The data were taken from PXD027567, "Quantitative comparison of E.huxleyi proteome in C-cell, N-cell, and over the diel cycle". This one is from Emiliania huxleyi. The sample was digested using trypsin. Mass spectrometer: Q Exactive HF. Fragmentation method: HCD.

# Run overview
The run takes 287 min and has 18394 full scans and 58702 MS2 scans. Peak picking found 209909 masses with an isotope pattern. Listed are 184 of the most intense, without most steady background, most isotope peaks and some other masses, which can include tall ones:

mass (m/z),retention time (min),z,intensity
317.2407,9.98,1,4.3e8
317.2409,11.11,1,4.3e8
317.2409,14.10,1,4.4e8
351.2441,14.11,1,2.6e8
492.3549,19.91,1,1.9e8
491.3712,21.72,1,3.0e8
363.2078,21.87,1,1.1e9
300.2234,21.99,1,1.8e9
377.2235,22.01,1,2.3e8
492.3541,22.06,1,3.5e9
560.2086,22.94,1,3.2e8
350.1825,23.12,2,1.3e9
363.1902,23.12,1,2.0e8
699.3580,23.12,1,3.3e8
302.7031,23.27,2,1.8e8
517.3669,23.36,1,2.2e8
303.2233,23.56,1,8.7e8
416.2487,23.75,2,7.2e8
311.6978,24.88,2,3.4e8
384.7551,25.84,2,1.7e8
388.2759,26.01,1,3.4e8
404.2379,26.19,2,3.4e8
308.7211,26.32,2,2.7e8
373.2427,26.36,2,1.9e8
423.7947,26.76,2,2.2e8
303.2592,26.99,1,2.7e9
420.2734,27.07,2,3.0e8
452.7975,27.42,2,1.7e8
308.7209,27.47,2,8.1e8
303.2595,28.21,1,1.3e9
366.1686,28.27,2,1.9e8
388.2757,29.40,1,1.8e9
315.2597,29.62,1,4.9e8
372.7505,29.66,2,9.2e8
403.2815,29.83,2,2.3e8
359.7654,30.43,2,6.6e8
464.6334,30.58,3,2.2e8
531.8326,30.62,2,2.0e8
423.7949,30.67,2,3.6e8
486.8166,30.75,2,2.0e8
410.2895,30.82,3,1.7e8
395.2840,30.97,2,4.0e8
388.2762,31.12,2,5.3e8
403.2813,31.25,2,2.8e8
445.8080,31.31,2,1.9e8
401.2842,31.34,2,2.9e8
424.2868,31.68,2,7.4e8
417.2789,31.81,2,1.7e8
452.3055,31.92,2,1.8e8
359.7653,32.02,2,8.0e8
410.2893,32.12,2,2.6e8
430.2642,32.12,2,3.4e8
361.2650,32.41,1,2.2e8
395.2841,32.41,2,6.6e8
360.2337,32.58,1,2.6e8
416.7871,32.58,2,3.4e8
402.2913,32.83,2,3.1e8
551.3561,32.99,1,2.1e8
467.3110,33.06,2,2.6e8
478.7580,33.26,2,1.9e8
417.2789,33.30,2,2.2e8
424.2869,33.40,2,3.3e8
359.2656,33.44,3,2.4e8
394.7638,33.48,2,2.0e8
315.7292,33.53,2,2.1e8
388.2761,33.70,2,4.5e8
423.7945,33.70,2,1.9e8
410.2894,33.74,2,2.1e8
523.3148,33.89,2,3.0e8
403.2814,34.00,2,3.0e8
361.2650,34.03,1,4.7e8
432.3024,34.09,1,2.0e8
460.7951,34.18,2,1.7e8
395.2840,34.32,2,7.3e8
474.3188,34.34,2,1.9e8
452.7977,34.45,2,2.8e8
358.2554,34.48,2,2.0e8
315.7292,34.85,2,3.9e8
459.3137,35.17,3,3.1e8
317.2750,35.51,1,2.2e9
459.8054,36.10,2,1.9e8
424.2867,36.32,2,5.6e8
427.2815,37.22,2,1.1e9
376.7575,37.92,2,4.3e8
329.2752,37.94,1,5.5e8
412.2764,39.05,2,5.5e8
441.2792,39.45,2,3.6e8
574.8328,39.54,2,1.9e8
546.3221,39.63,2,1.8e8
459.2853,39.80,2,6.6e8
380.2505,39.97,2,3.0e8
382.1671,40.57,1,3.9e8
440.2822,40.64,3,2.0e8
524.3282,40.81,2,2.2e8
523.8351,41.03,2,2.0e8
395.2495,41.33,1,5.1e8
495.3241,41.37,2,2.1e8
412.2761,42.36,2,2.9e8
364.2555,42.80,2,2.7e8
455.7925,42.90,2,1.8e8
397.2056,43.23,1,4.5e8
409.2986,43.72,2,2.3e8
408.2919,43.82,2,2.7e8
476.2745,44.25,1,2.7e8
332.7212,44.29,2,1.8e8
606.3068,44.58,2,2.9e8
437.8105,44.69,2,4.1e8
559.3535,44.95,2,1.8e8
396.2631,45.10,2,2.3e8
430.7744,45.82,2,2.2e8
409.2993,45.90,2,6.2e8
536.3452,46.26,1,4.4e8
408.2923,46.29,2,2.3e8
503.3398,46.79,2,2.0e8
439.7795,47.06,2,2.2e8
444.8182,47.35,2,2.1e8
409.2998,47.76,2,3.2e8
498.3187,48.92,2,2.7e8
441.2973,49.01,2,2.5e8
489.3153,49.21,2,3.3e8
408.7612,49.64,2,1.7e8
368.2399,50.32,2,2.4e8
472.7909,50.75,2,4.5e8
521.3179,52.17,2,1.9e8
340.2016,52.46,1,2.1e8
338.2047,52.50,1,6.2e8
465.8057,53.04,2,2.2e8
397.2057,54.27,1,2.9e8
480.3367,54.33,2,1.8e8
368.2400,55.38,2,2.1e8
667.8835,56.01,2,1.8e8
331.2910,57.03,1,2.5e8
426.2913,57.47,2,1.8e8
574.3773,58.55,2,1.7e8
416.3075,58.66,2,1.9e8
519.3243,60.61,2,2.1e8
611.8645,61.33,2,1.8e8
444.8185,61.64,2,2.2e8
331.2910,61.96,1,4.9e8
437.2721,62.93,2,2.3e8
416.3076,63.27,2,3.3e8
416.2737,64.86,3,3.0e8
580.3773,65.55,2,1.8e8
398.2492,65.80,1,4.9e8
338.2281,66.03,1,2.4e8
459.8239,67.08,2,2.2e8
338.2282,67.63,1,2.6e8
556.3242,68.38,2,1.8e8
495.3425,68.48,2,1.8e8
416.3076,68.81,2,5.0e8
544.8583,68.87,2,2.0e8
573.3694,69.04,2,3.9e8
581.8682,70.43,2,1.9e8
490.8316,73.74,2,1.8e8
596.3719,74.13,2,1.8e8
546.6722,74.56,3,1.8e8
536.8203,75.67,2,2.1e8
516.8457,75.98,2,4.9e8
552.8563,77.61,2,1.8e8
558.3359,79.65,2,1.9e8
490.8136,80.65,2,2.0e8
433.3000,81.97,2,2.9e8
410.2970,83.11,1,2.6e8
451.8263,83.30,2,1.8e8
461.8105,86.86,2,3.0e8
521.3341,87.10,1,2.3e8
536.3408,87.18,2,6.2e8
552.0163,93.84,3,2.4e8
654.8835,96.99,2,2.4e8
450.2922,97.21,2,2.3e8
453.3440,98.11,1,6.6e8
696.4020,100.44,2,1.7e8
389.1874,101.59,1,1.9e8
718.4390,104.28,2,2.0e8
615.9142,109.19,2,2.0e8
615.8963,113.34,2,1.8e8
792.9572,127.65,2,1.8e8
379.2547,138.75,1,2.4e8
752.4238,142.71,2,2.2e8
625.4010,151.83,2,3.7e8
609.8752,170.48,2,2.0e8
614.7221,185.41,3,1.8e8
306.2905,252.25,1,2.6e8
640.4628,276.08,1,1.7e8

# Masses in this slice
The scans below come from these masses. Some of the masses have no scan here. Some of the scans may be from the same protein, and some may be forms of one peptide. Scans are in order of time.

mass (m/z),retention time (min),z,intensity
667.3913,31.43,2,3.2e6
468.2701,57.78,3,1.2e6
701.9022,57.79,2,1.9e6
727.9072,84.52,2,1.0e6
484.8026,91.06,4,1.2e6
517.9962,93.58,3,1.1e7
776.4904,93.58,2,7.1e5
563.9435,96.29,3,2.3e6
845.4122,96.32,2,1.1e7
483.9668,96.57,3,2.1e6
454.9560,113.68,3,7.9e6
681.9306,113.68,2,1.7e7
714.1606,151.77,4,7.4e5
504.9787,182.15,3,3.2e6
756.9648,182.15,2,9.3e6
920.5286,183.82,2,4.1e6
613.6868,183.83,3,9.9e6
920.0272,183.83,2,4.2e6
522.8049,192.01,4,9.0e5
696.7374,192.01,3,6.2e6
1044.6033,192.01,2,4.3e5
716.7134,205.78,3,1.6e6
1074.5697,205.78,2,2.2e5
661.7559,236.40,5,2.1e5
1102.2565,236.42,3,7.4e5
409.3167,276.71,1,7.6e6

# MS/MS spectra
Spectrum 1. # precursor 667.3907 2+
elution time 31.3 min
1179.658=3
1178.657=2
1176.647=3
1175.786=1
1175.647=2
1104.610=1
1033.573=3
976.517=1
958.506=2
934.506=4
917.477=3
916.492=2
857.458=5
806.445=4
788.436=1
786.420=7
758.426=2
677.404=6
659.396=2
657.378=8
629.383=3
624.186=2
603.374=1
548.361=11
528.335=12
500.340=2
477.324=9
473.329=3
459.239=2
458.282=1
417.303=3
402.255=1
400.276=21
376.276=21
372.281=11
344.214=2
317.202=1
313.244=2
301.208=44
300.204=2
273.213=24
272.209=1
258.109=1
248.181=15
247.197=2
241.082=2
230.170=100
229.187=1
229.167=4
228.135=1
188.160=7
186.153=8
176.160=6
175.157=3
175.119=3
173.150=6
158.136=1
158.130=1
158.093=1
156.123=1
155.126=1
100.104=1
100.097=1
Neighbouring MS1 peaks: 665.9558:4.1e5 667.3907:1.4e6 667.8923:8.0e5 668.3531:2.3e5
Identified fragments: y1 (376.276), y2 (477.324), y3 (548.361), y4 (677.404), y5 (806.445), y6 (934.506), y7 (1033.573), b1 (301.208), b2 (400.276), b3 (528.335), b4 (657.378), b5 (786.420), b6 (857.458), b7 (958.506), y4-H2O (659.396), y5-H2O (788.436), y6-H2O (916.492), y6-NH3 (917.477), y6-NH3²⁺ (459.239), a1 (273.213), a2 (372.281), a3 (500.340), a4 (629.383), a5 (758.426), VQ internal (228.135), QE internal (258.109), cleaved tag (230.170)
Top candidate: [+229.1629]-AVQEEATK[+229.1629]
Probability correct: 99%
From: Polyadenylate-binding protein (PABP1, R1DHZ4)

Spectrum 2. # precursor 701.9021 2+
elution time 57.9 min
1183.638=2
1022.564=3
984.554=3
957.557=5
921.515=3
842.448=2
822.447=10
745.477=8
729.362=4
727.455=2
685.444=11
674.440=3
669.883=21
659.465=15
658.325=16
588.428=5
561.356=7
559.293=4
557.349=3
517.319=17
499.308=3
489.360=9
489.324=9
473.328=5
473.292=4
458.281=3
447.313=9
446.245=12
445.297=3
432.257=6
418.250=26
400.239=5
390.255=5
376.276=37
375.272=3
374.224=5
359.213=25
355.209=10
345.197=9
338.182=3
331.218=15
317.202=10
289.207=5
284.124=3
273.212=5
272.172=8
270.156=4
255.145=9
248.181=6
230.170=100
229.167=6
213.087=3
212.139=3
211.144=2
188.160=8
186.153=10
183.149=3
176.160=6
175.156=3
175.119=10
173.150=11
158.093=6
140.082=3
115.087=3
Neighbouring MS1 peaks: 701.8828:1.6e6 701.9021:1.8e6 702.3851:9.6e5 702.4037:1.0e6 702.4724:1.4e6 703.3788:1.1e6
Identified fragments: y1 (376.276), y2 (447.313), y3 (561.356), y4 (674.440), y5 (745.477), y7 (957.557), b1 (359.213), b2 (446.245), b4 (658.325), b5 (729.362), b6 (842.448), a1 (331.218), a2 (418.250), PDA internal (284.124), cleaved tag (230.170)
Top candidate: [+229.1629]-ESPDALNAK[+229.1629]
Probability correct: 99%
From: Polyadenylate-binding protein (PABP1, R1DHZ4)

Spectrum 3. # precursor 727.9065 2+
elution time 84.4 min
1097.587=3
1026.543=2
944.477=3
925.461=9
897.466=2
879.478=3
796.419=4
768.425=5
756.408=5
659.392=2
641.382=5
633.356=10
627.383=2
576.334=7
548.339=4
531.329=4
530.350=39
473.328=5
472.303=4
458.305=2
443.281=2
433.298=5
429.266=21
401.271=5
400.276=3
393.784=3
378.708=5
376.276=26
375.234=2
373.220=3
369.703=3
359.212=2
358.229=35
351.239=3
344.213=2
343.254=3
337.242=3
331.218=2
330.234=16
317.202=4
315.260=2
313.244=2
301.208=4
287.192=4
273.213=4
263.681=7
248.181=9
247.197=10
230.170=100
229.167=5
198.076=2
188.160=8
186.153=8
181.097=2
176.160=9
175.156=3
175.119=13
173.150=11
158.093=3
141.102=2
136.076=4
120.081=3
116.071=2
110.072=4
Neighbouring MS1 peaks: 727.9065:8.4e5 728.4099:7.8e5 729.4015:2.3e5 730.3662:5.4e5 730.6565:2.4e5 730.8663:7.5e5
Identified fragments: no assignments
Top candidate: no reliable match

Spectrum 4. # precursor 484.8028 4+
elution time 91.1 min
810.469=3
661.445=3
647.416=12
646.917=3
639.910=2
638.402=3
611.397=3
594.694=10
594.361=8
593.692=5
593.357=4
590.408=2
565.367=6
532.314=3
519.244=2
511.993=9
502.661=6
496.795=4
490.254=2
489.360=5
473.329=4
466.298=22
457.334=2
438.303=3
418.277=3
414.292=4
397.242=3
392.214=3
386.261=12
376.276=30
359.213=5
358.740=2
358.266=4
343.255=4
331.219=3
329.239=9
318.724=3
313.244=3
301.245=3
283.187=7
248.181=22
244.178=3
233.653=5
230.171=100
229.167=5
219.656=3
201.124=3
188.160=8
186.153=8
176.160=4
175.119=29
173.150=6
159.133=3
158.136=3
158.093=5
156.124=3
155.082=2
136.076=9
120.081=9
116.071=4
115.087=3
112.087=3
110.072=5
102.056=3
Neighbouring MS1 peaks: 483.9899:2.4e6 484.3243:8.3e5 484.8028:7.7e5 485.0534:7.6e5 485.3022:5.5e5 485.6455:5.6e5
Identified fragments: y1 (175.119), b1 (359.213), b2²⁺ (358.740), b4²⁺ (496.795), b5²⁺ (532.314), b7³⁺ (511.993), y1-NH3 (158.093), a1 (331.219), imm E (102.056), imm R-NH3 (112.087), imm F (120.081), cleaved tag (230.171)
Top candidate: [+229.1629]-EK[+229.1629]FEALK[+229.1629]VER
Probability correct: 75%
Also possible: other (25%)
From: Polyadenylate-binding protein (PABP1, R1DHZ4), if the peptide is right

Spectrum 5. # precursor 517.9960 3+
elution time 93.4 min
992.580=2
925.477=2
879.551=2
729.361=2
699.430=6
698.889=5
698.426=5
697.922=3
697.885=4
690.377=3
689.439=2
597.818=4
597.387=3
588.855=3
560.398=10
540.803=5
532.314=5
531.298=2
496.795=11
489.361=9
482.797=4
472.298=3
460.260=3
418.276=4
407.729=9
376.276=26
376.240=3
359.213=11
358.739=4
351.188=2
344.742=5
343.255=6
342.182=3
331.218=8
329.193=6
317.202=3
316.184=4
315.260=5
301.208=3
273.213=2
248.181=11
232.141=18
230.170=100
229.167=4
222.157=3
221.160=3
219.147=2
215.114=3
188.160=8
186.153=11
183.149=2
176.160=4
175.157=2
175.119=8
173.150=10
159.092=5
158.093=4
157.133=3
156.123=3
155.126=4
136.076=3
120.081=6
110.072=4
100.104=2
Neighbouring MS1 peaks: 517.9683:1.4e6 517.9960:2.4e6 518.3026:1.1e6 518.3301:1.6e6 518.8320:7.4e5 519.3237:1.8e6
Identified fragments: y1 (376.276), y2 (489.361), y3 (560.398), y4 (689.439), y6²⁺ (597.387), b1 (359.213), b2²⁺ (358.739), b4 (992.580), b4²⁺ (496.795), b5²⁺ (532.314), b6²⁺ (588.855), a1 (331.218), imm F (120.081), cleaved tag (230.170)
Top candidate: [+229.1629]-EK[+229.1629]FEALK[+229.1629]
Probability correct: 99%
From: Polyadenylate-binding protein (PABP1, R1DHZ4)

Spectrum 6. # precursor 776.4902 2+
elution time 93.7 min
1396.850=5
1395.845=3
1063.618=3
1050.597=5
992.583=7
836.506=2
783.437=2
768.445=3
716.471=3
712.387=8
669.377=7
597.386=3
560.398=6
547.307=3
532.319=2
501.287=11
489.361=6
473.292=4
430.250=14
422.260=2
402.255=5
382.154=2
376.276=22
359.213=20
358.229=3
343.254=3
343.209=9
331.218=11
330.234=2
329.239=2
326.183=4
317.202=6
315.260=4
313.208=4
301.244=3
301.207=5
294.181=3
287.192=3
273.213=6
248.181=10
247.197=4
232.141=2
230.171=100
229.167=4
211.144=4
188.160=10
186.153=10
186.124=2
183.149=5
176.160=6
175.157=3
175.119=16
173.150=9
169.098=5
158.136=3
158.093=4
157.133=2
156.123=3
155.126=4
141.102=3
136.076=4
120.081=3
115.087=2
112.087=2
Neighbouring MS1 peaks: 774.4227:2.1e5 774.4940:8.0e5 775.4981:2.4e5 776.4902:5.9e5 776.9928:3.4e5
Same neutral mass as scan 5, in a different charge state and at about the same time. The peaks in common include scan 5's b1, b4, y1, y2, y3 and y6²⁺.
Identified fragments: y1 (376.276), y2 (489.361), y3 (560.398), y5 (836.506), y6²⁺ (597.386), b1 (359.213), b2 (716.471), b4 (992.583), b5 (1063.618), a1 (331.218), imm F (120.081), cleaved tag (230.171)
Top candidate: [+229.1629]-EK[+229.1629]FEALK[+229.1629]
Probability correct: 98%
From: Polyadenylate-binding protein (PABP1, R1DHZ4)

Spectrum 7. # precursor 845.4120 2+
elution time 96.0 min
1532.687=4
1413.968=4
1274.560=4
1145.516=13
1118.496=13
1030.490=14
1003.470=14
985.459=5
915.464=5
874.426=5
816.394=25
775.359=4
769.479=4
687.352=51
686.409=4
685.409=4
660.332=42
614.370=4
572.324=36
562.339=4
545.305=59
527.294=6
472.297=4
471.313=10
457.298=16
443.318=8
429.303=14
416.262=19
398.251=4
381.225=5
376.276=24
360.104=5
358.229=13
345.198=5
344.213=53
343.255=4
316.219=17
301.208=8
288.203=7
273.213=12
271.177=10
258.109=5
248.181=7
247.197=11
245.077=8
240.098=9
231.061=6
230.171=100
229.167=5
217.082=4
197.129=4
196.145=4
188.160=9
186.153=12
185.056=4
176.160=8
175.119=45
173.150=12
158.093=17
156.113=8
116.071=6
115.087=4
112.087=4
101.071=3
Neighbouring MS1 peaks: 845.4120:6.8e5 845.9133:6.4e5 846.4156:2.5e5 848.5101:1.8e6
Identified fragments: y1 (175.119), y2 (288.203), y3 (416.262), y4 (545.305), y5 (660.332), y6 (775.359), y7 (874.426), y8 (1003.470), y9 (1118.496), b1 (344.213), b2 (457.298), b3 (572.324), b4 (687.352), b5 (816.394), b6 (915.464), b7 (1030.490), b8 (1145.516), b9 (1274.560), y1-NH3 (158.093), y2-NH3 (271.177), y3-H2O (398.251), y4-H2O (527.294), y8-H2O (985.459), a1 (316.219), a2 (429.303), DE-CO internal (217.082), DD internal (231.061), EQ-H2O internal (240.098), DE internal (245.077), EQ internal (258.109), DDE internal (360.104), imm Q (101.071), imm R-NH3 (112.087), cleaved tag (230.171)
Top candidate: [+229.1629]-NLDDEVDDEQLR
Probability correct: 99%
From: Polyadenylate-binding protein (PABP1, R1DHZ4)

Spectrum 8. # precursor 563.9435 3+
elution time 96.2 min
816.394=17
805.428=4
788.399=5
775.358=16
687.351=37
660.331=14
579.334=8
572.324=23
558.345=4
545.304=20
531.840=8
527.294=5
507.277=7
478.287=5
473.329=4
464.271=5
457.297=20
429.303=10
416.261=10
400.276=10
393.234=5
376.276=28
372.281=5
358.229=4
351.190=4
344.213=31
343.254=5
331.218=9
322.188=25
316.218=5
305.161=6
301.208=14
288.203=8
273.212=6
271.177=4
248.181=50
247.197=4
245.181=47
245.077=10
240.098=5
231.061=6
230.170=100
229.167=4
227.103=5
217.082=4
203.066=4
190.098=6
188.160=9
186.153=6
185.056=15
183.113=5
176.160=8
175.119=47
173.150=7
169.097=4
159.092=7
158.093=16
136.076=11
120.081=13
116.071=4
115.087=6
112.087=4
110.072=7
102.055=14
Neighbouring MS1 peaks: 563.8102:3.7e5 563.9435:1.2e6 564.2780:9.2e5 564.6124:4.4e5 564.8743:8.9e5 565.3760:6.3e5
Same neutral mass as scan 7, at another charge and at about the same time. Shared peaks include that scan's b4, b5, y1, y2, y3, y4, y5 and y6.
Identified fragments: y1 (175.119), y2 (288.203), y3 (416.261), y4 (545.304), y5 (660.331), y6 (775.358), b1 (344.213), b2 (457.297), b3 (572.324), b4 (687.351), b5 (816.394), y1-NH3 (158.093), y2-NH3 (271.177), y4-H2O (527.294), a1 (316.218), a2 (429.303), a5 (788.399), imm E (102.055), imm R-NH3 (112.087), cleaved tag (230.170)
Top candidate: [+229.1629]-NLDDEVDDEQLR
Probability correct: 99%
From: Polyadenylate-binding protein (PABP1, R1DHZ4)

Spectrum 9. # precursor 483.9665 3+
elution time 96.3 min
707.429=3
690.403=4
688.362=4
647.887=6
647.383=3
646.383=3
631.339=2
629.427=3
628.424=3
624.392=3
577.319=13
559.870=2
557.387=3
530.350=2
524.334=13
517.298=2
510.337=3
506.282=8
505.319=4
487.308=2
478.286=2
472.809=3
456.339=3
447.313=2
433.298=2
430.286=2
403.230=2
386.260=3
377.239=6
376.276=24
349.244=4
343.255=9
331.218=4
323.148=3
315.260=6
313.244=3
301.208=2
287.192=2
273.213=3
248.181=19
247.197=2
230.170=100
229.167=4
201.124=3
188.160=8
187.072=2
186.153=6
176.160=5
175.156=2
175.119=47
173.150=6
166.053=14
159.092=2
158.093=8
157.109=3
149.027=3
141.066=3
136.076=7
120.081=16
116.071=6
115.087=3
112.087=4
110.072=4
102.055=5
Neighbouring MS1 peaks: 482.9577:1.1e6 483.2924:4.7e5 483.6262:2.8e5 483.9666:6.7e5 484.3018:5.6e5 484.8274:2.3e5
Identified fragments: y1 (175.119), y3 (403.230), y6²⁺ (472.809), b1 (377.239), b2 (506.282), b3 (577.319), b4 (690.403), b5²⁺ (524.334), y1-H2O (157.109), y1-NH3 (158.093), a1 (349.244), parent-NH3³⁺ (478.286), imm E (102.055), imm R-NH3 (112.087), imm F (120.081), cleaved tag (230.170)
Top candidate: [+229.1629]-FEALK[+229.1629]VER
Probability correct: 99%
From: Polyadenylate-binding protein (PABP1, R1DHZ4)

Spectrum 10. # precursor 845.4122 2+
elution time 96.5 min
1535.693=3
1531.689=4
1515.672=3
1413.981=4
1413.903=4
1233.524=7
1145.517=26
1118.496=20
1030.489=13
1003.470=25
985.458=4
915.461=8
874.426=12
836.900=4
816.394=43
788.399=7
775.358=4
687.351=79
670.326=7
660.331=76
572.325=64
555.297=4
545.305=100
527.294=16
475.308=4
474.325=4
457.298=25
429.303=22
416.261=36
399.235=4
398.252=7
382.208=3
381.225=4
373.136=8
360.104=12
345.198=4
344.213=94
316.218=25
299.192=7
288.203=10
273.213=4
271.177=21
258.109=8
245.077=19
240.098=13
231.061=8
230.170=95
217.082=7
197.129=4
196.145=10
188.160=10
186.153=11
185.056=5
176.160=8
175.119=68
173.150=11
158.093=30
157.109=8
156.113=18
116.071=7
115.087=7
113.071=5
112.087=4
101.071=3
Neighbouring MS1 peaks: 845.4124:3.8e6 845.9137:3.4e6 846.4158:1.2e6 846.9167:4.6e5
The same precursor as scan 7. Recurring here: scan 7's y2, y3, y4, y5, y6, y7, y8 and y9.
Identified fragments: y1 (175.119), y2 (288.203), y3 (416.261), y4 (545.305), y5 (660.331), y6 (775.358), y7 (874.426), y8 (1003.470), y9 (1118.496), y10 (1233.524), b1 (344.213), b2 (457.298), b3 (572.325), b4 (687.351), b5 (816.394), b6 (915.461), b7 (1030.489), b8 (1145.517), y1-H2O (157.109), y1-NH3 (158.093), y2-NH3 (271.177), y3-H2O (398.252), y3-NH3 (399.235), y4-H2O (527.294), y8-H2O (985.458), b3-NH3 (555.297), b4-NH3 (670.326), a1 (316.218), a2 (429.303), a5 (788.399), parent-NH3²⁺ (836.900), DE-CO internal (217.082), DD internal (231.061), EQ-H2O internal (240.098), DE internal (245.077), EQ internal (258.109), DDE internal (360.104), DEQ internal (373.136), imm Q (101.071), imm R-NH3 (112.087), cleaved tag (230.170)
Top candidate: [+229.1629]-NLDDEVDDEQLR
Probability correct: 99%
From: Polyadenylate-binding protein (PABP1, R1DHZ4)

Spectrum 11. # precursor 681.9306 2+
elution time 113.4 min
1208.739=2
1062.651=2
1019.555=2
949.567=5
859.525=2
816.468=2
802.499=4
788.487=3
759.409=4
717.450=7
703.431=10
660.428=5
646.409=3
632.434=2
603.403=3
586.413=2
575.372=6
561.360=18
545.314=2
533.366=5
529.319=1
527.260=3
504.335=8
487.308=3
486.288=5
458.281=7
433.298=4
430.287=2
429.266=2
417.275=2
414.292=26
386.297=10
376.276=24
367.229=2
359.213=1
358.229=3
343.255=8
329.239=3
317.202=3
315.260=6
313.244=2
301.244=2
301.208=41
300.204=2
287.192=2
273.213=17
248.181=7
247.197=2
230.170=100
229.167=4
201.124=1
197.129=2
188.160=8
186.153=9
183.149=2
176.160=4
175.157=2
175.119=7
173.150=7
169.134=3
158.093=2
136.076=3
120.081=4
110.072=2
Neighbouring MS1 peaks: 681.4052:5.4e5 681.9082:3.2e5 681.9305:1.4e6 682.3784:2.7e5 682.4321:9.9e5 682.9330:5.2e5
Identified fragments: y1 (376.276), y2 (504.335), y3 (575.372), y4 (646.409), y5 (703.431), y6 (802.499), y7 (949.567), y8 (1062.651), b1 (301.208), b2 (414.292), b3 (561.360), b4 (660.428), b5 (717.450), b6 (788.487), b7 (859.525), y2-NH3 (487.308), a1 (273.213), a2 (386.297), a3 (533.366), a4 (632.434), imm F (120.081), cleaved tag (230.170)
Top candidate: [+229.1629]-AIFVGAAQK[+229.1629]
Probability correct: 99%
From: Polyadenylate-binding protein (PABP1, R1DHZ4)
Another precursor seems to contribute: [+229.1629]-LDSVDVAGK[+229.1629]/2 at m/z 681.41, with y2 (433.298), b2 (458.281), b3 (545.314), y4 (603.403), b5 (759.409), y8 (1019.555)

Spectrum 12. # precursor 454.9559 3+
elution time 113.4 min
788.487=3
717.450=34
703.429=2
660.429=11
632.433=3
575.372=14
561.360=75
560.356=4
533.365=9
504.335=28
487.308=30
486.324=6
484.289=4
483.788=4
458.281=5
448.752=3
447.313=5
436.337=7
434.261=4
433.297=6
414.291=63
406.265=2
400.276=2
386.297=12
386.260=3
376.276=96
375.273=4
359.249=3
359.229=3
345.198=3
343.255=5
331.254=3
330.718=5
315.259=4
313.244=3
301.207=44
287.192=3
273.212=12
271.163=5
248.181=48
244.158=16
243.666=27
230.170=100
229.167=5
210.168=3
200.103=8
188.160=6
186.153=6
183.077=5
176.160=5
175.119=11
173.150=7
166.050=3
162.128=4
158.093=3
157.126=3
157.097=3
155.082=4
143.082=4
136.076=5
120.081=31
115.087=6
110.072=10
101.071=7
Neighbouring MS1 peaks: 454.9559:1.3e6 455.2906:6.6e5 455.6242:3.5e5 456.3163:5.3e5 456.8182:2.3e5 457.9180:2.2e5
The same neutral mass as scan 11, at another charge and at about the same time. Recurring here: that scan's b3, b4, b5, b6, y1, y2, y3 and y5.
Identified fragments: y1 (376.276), y2 (504.335), y3 (575.372), y5 (703.429), b1 (301.207), b2 (414.291), b3 (561.360), b4 (660.429), b5 (717.450), b6 (788.487), y1-NH3 (359.249), y2-H2O (486.324), y2-NH3 (487.308), y2-NH3²⁺ (244.158), a1 (273.212), a2 (386.297), a3 (533.365), a4 (632.433), AA-CO internal (115.087), AA internal (143.082), VG internal (157.097), AQ internal (200.103), imm Q (101.071), imm F (120.081), cleaved tag (230.170)
Top candidate: [+229.1629]-AIFVGAAQK[+229.1629]
Probability correct: 99%
From: Polyadenylate-binding protein (PABP1, R1DHZ4)

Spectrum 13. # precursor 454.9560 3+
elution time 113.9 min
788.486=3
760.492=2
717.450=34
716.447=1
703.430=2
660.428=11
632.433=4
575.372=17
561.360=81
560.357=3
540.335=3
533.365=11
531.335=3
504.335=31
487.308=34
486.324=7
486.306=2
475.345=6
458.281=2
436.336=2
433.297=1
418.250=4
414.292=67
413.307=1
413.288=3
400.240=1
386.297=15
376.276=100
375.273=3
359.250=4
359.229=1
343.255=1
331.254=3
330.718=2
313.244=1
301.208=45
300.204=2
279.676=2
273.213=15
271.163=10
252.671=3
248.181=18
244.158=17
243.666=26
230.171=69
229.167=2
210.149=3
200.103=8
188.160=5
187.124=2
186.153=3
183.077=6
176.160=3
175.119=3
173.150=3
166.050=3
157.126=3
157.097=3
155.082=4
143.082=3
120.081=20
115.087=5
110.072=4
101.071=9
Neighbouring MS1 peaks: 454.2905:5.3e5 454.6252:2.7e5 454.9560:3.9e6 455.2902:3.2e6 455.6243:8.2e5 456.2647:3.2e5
The same precursor as scan 12. The peaks in common include scan 12's b3, b4, b5, b6, y1, y2, y3 and y5.
Identified fragments: y1 (376.276), y2 (504.335), y2²⁺ (252.671), y3 (575.372), y5 (703.430), b1 (301.208), b2 (414.292), b3 (561.360), b4 (660.428), b5 (717.450), b6 (788.486), y1-NH3 (359.250), y2-H2O (486.324), y2-NH3 (487.308), y2-NH3²⁺ (244.158), y3-NH3²⁺ (279.676), a1 (273.213), a2 (386.297), a3 (533.365), a4 (632.433), a6 (760.492), AA-CO internal (115.087), AA internal (143.082), VG internal (157.097), AQ internal (200.103), imm Q (101.071), imm F (120.081), cleaved tag (230.171)
Top candidate: [+229.1629]-AIFVGAAQK[+229.1629]
Probability correct: 99%
From: Polyadenylate-binding protein (PABP1, R1DHZ4)

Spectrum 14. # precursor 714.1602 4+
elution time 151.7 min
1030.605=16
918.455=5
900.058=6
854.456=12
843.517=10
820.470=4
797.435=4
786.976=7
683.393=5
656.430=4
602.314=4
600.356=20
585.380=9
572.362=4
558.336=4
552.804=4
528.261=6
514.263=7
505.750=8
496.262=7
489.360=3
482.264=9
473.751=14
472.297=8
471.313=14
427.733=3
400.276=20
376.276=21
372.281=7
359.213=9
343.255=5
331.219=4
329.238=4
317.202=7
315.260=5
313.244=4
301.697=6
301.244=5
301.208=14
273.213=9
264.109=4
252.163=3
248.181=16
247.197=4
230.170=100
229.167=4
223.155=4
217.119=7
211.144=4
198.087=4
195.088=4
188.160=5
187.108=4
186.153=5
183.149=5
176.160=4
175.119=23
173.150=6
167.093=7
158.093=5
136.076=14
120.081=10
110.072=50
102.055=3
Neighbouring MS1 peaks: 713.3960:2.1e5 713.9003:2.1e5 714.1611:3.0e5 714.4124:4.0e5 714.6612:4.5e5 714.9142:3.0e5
Identified fragments: y1 (175.119), y5 (558.336), y7 (820.470), y9 (1030.605), y12²⁺ (786.976), y13²⁺ (843.517), y14²⁺ (900.058), b1 (301.208), b2 (400.276), b3 (471.313), b4 (600.356), b7 (918.455), b8²⁺ (528.261), y1-NH3 (158.093), b5-CH4SO (683.393), b6-CH4SO (797.435), b7-CH4SO (854.456), a1 (273.213), a2 (372.281), a4 (572.362), LGQK[+229.1629] internal (656.430), imm E (102.055), imm H (110.072), imm Y (136.076), cleaved tag (230.170)
Top candidate: [+229.1629]-AVAEM[+15.9949]NGHILGQK[+229.1629]PLYVALAQR
Probability correct: 99%
From: Polyadenylate-binding protein (PABP1, R1DHZ4)

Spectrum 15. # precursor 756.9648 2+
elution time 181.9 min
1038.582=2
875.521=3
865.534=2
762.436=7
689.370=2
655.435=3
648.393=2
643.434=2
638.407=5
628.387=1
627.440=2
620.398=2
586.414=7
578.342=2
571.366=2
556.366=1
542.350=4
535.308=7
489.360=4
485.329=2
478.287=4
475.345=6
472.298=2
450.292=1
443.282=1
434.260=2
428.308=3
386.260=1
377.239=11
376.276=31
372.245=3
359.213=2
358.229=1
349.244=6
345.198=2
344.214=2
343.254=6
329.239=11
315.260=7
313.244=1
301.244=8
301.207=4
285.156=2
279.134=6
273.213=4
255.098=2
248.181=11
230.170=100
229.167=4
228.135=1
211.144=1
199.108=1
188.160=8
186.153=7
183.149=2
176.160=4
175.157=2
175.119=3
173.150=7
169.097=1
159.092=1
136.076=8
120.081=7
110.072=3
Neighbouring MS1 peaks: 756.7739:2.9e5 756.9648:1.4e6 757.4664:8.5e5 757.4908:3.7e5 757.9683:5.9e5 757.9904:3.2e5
Identified fragments: y1 (376.276), y2 (475.345), y3 (638.407), y5 (865.534), b1 (377.239), b2 (478.287), b3 (535.308), b4 (648.393), b5 (762.436), b6 (875.521), b7 (1038.582), y3-H2O (620.398), a1 (349.244), a2 (450.292), GIN internal (285.156), imm F (120.081), imm Y (136.076), cleaved tag (230.170)
Top candidate: [+229.1629]-FTGINLYVK[+229.1629]
Probability correct: 99%
From: Polyadenylate-binding protein (PABP1, R1DHZ4)

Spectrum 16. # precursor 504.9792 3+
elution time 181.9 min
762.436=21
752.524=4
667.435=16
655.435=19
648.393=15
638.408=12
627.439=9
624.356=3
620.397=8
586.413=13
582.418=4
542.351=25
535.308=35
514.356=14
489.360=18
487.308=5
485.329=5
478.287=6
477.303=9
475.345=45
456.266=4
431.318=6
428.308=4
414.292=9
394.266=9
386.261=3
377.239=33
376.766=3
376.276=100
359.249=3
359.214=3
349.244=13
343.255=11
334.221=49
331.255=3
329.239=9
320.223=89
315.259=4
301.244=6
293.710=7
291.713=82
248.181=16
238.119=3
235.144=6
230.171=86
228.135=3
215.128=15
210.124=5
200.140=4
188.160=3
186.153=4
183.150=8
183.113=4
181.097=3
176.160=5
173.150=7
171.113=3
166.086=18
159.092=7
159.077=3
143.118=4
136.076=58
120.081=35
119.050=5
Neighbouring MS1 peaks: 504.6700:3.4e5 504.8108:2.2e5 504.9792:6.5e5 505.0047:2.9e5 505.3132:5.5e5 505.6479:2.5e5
The same neutral mass as scan 15, in a different charge state and at about the same time. Shared peaks include that scan's b1, b2, b3, b4, b5, y1, y2 and y3.
Identified fragments: y1 (376.276), y2 (475.345), y3 (638.408), b1 (377.239), b2 (478.287), b3 (535.308), b4 (648.393), b5 (762.436), y1-NH3 (359.249), y3-H2O (620.397), a1 (349.244), imm F (120.081), imm Y (136.076), cleaved tag (230.171)
Top candidate: [+229.1629]-FTGINLYVK[+229.1629]
Probability correct: 99%
From: Polyadenylate-binding protein (PABP1, R1DHZ4)

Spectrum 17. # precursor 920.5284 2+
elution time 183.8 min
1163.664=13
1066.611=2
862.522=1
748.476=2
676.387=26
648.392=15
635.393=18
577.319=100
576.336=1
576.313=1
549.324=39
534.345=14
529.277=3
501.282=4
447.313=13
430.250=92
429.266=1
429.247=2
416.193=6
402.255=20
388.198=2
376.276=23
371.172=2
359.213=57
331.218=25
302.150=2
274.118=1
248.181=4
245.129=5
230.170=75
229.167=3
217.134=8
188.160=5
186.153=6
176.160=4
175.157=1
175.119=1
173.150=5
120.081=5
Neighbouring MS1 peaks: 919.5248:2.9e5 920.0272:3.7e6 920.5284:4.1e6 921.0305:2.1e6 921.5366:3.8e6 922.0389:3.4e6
Identified fragments: y1 (376.276), y2 (447.313), y3 (534.345), y4 (635.393), y5 (748.476), y6 (862.522), y8 (1066.611), y9 (1163.664), b1 (359.213), b2 (430.250), b3 (577.319), b4 (676.387), a1 (331.218), a2 (402.255), a3 (549.324), a4 (648.392), PF-CO internal (217.134), PF internal (245.129), PFG internal (302.150), PFGN internal (416.193), PFGNI internal (529.277), imm F (120.081), cleaved tag (230.170)
Top candidate: [+229.1629]-EAFVPFGNITSAK[+229.1629] via the M+1 peak
Probability correct: 99%
From: Polyadenylate-binding protein (PABP1, R1DHZ4)

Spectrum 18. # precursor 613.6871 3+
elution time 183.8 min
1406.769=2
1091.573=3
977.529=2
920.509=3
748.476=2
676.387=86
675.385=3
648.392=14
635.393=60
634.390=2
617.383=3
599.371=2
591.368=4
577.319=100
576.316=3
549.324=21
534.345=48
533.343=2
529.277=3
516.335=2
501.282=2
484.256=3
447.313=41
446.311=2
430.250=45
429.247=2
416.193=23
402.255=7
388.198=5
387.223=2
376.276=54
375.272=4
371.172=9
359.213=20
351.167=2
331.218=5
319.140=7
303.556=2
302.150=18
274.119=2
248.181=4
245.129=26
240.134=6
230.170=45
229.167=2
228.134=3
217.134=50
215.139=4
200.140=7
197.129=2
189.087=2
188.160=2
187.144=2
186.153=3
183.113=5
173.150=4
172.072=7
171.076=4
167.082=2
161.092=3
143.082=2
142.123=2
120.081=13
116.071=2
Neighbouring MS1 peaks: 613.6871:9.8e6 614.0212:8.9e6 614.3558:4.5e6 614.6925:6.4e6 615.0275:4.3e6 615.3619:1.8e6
Identified fragments: y1 (376.276), y2 (447.313), y3 (534.345), y4 (635.393), y5 (748.476), b1 (359.213), b2 (430.250), b3 (577.319), b4 (676.387), b6 (920.509), b7 (977.529), b8 (1091.573), y3-H2O (516.335), y4-H2O (617.383), a1 (331.218), a2 (402.255), a3 (549.324), a4 (648.392), TS-CO internal (161.092), TS-H2O internal (171.076), GN internal (172.072), IT-CO internal (187.144), TS internal (189.087), VP internal (197.129), NI-CO internal (200.140), IT internal (215.139), PF-CO internal (217.134), NI internal (228.134), PF internal (245.129), PFG internal (302.150), FGN internal (319.140), PFGN internal (416.193), PFGNI internal (529.277), imm F (120.081), cleaved tag (230.170)
Top candidate: [+229.1629]-EAFVPFGNITSAK[+229.1629]
Probability correct: 99%
From: Polyadenylate-binding protein (PABP1, R1DHZ4)

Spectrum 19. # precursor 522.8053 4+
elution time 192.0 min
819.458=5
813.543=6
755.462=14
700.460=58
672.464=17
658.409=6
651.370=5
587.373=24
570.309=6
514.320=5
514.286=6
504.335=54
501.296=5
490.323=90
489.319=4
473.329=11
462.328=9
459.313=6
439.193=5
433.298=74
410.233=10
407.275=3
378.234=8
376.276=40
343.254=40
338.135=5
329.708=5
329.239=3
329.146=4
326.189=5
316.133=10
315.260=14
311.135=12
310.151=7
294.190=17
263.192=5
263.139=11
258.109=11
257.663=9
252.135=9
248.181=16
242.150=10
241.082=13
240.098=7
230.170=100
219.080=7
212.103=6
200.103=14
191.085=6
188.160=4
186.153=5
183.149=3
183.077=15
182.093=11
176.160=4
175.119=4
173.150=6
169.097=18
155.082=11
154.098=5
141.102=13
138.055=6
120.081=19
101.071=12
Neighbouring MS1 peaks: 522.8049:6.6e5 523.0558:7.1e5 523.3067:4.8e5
Identified fragments: y1 (376.276), y2 (433.298), y3 (504.335), y4 (651.370), y4²⁺ (326.189), y6 (819.458), y6²⁺ (410.233), b1 (343.254), b2 (490.323), b3 (587.373), b4 (700.460), b5 (813.543), y4-CH4SO²⁺ (294.190), y5-CH4SO (658.409), y6-CH4SO (755.462), y6-CH4SO²⁺ (378.234), a1 (315.260), a2 (462.328), a4 (672.464), PA-CO internal (141.102), PA internal (169.097), AM[+15.9949]-CO internal (191.085), QA internal (200.103), AM[+15.9949] internal (219.080), QE-H2O internal (240.098), IQ internal (242.150), QE internal (258.109), AQE-H2O internal (311.135), PAM[+15.9949] internal (316.133), AQE internal (329.146), imm Q (101.071), imm F (120.081), cleaved tag (230.170)
Top candidate: [+229.1629]-LFPLIQAQEPAM[+15.9949]AGK[+229.1629]
Probability correct: 99%
From: Polyadenylate-binding protein (PABP1, R1DHZ4)

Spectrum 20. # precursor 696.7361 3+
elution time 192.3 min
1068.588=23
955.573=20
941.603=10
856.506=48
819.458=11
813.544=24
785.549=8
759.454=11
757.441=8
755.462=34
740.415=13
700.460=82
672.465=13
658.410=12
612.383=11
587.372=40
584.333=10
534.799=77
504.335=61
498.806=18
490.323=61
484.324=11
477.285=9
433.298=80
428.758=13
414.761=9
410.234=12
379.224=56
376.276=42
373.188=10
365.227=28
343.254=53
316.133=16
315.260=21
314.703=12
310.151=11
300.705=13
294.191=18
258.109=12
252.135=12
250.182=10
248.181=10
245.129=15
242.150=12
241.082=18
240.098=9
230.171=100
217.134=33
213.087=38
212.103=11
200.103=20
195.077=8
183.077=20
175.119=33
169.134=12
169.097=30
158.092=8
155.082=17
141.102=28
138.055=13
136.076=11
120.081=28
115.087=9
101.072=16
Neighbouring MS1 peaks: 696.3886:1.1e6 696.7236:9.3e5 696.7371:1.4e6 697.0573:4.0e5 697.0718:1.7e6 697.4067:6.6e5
The same neutral mass as scan 19, in a different charge state and at about the same time. Recurring here: that scan's b3, b4, b5, y1, y2, y3, y6 and y6²⁺.
Identified fragments: y1 (376.276), y2 (433.298), y3 (504.335), y6 (819.458), y6²⁺ (410.234), b1 (343.254), b2 (490.323), b3 (587.372), b4 (700.460), b5 (813.544), b6 (941.603), y5-CH4SO (658.410), y6-CH4SO (755.462), a1 (315.260), a4 (672.465), a5 (785.549), PAM[+15.9949] internal (316.133), imm Q (101.072), imm F (120.081), cleaved tag (230.171)
Top candidate: [+229.1629]-LFPLIQAQEPAM[+15.9949]AGK[+229.1629]
Probability correct: 99%
From: Polyadenylate-binding protein (PABP1, R1DHZ4)

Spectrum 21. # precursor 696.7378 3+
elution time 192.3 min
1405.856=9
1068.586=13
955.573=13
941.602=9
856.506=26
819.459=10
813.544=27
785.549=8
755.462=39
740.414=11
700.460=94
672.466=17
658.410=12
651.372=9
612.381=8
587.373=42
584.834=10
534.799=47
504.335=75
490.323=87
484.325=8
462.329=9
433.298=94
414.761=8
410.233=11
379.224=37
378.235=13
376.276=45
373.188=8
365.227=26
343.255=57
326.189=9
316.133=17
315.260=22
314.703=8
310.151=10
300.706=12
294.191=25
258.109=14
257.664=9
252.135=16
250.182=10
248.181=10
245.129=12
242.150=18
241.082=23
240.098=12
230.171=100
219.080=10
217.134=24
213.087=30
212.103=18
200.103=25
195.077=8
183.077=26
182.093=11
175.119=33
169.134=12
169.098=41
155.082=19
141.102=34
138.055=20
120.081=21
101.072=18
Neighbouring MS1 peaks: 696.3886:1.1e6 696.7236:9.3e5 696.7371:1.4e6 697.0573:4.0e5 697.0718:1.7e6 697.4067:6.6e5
The same neutral mass as scan 19, in a different charge state and at about the same time. Recurring here: scan 19's b5, y1, y2, y3, y4, y4²⁺, y6 and y6²⁺.
Identified fragments: y1 (376.276), y2 (433.298), y3 (504.335), y4 (651.372), y4²⁺ (326.189), y6 (819.459), y6²⁺ (410.233), b1 (343.255), b2 (490.323), b3 (587.373), b4 (700.460), b5 (813.544), b6 (941.602), y4-CH4SO²⁺ (294.191), y5-CH4SO (658.410), y6-CH4SO (755.462), y6-CH4SO²⁺ (378.235), a1 (315.260), a2 (462.329), a4 (672.466), a5 (785.549), PAM[+15.9949] internal (316.133), imm Q (101.072), imm F (120.081), cleaved tag (230.171)
Top candidate: [+229.1629]-LFPLIQAQEPAM[+15.9949]AGK[+229.1629]
Probability correct: 99%
From: Polyadenylate-binding protein (PABP1, R1DHZ4)

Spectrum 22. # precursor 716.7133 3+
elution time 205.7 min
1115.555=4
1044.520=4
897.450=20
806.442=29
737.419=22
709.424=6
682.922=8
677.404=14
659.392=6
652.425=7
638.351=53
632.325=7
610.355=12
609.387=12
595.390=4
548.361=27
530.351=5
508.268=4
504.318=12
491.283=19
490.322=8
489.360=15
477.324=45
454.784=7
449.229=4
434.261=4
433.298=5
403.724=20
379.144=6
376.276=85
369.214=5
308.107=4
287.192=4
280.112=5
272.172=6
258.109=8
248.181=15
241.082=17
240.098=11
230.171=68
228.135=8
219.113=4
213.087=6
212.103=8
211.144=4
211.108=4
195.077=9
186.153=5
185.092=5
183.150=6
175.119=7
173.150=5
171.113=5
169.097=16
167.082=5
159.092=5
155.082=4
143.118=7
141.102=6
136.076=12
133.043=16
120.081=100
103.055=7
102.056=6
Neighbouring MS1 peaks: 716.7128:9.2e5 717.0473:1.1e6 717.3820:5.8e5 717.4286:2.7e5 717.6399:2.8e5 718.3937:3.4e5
Against scan 1, the neutral mass is about 814.35 Da heavier. Recurring here: scan 1's y1, y2, y3, y4 and y5. Shifted by that mass: that scan's b1 to 1115.555 (b8 here).
Identified fragments: y1 (376.276), y2 (477.324), y3 (548.361), y4 (677.404), y5 (806.442), y5²⁺ (403.724), b1 (287.192), b2 (434.261), b3 (491.283), b4 (638.351), b5 (737.419), b6 (897.450), b7 (1044.520), b8 (1115.555), y3-H2O (530.351), y4-H2O (659.392), a4 (610.355), a5 (709.424), AV-CO internal (143.118), AV internal (171.113), FA internal (219.113), VQ internal (228.135), QE-H2O internal (240.098), QE internal (258.109), C[+57.0215]F-CO internal (280.112), C[+57.0215]F internal (308.107), C[+57.0215]FA internal (379.144), imm E (102.056), imm F (120.081), imm C(cam) (133.043), cleaved tag (230.171)
Top candidate: [+229.1629]-GFGFVC[+57.0215]FAVQEEATK[+229.1629]
Probability correct: 99%
From: Polyadenylate-binding protein (PABP1, R1DHZ4)

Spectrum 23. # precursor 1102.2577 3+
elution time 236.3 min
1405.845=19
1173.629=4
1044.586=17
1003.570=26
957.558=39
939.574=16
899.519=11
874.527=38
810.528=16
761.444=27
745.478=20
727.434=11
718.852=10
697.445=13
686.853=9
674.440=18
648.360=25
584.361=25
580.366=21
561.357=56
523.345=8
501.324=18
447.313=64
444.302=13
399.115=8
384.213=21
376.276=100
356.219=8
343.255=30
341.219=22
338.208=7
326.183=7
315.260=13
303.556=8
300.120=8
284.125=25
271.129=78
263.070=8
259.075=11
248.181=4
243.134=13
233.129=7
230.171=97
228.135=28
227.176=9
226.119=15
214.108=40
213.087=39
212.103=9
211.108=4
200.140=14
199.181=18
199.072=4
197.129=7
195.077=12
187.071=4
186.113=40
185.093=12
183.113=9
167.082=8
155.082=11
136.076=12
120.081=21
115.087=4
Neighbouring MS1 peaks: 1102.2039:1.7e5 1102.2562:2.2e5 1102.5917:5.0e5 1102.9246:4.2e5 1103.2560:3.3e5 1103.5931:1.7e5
Relative to scan 2, this peptide measures about 1901.96 Da heavier. Recurring here: scan 2's y1, y2, y3, y4, y5 and y7.
Identified fragments: y1 (376.276), y2 (447.313), y3 (561.357), y4 (674.440), y5 (745.478), y7 (957.558), y8 (1044.586), y9 (1173.629), b1 (343.255), b2 (444.302), b3 (501.324), b4 (648.360), b5 (761.444), b6 (874.527), b7 (1003.570), b4-CH4SO (584.361), b5-CH4SO (697.445), b6-CH4SO (810.528), b7-CH4SO (939.574), a1 (315.260), PDA internal (284.125), SPD internal (300.120), LLE-H2O internal (338.208), LLN internal (341.219), LLE internal (356.219), cleaved tag (230.171)
Top candidate: [+229.1629]-ITGM[+15.9949]LLEM[+15.9949]DNGELLNLLESPDALNAK[+229.1629]
Probability correct: 99%
From: Polyadenylate-binding protein (PABP1, R1DHZ4)

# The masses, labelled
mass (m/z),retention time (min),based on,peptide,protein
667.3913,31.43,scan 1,[+229.1629]-AVQEEATK[+229.1629],PABP1
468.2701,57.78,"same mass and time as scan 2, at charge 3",[+229.1629]-ESPDALNAK[+229.1629],PABP1
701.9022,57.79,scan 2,[+229.1629]-ESPDALNAK[+229.1629],PABP1
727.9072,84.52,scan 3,no label,-
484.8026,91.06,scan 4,[+229.1629]-EK[+229.1629]FEALK[+229.1629]VER (uncertain),"PABP1, if the peptide is right"
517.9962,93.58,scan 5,[+229.1629]-EK[+229.1629]FEALK[+229.1629],PABP1
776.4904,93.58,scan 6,[+229.1629]-EK[+229.1629]FEALK[+229.1629],PABP1
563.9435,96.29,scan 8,[+229.1629]-NLDDEVDDEQLR,PABP1
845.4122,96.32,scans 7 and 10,[+229.1629]-NLDDEVDDEQLR,PABP1
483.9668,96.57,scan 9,[+229.1629]-FEALK[+229.1629]VER,PABP1
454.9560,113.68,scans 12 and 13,[+229.1629]-AIFVGAAQK[+229.1629],PABP1
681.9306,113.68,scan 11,[+229.1629]-AIFVGAAQK[+229.1629],PABP1
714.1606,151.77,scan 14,[+229.1629]-AVAEM[+15.9949]NGHILGQK[+229.1629]PLYVALAQR,PABP1
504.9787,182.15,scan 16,[+229.1629]-FTGINLYVK[+229.1629],PABP1
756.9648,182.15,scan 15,[+229.1629]-FTGINLYVK[+229.1629],PABP1
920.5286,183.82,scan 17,[+229.1629]-EAFVPFGNITSAK[+229.1629] via the M+1 peak,PABP1
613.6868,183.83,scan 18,[+229.1629]-EAFVPFGNITSAK[+229.1629],PABP1
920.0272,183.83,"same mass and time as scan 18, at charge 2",[+229.1629]-EAFVPFGNITSAK[+229.1629],PABP1
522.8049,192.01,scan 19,[+229.1629]-LFPLIQAQEPAM[+15.9949]AGK[+229.1629],PABP1
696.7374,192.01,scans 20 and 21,[+229.1629]-LFPLIQAQEPAM[+15.9949]AGK[+229.1629],PABP1
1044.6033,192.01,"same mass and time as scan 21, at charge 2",[+229.1629]-LFPLIQAQEPAM[+15.9949]AGK[+229.1629],PABP1
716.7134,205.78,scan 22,[+229.1629]-GFGFVC[+57.0215]FAVQEEATK[+229.1629],PABP1
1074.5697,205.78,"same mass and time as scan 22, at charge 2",[+229.1629]-GFGFVC[+57.0215]FAVQEEATK[+229.1629],PABP1
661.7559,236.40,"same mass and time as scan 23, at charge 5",[+229.1629]-ITGM[+15.9949]LLEM[+15.9949]DNGELLNLLESPDALNAK[+229.1629],PABP1
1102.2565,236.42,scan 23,[+229.1629]-ITGM[+15.9949]LLEM[+15.9949]DNGELLNLLESPDALNAK[+229.1629],PABP1
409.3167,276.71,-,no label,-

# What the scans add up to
- Scans 1, 2, 5, 6, 7, 8, 9, 10, 11, 12, 13, 14, 15, 16, 17, 18, 19, 20, 21, 22 and 23: 12 peptides of Polyadenylate-binding protein (PABP1, R1DHZ4). These scans cover residues 256-264, 274-283, 287-320, 331-367 and 564-604 of its 628 residues. Scan 4 may belong here too.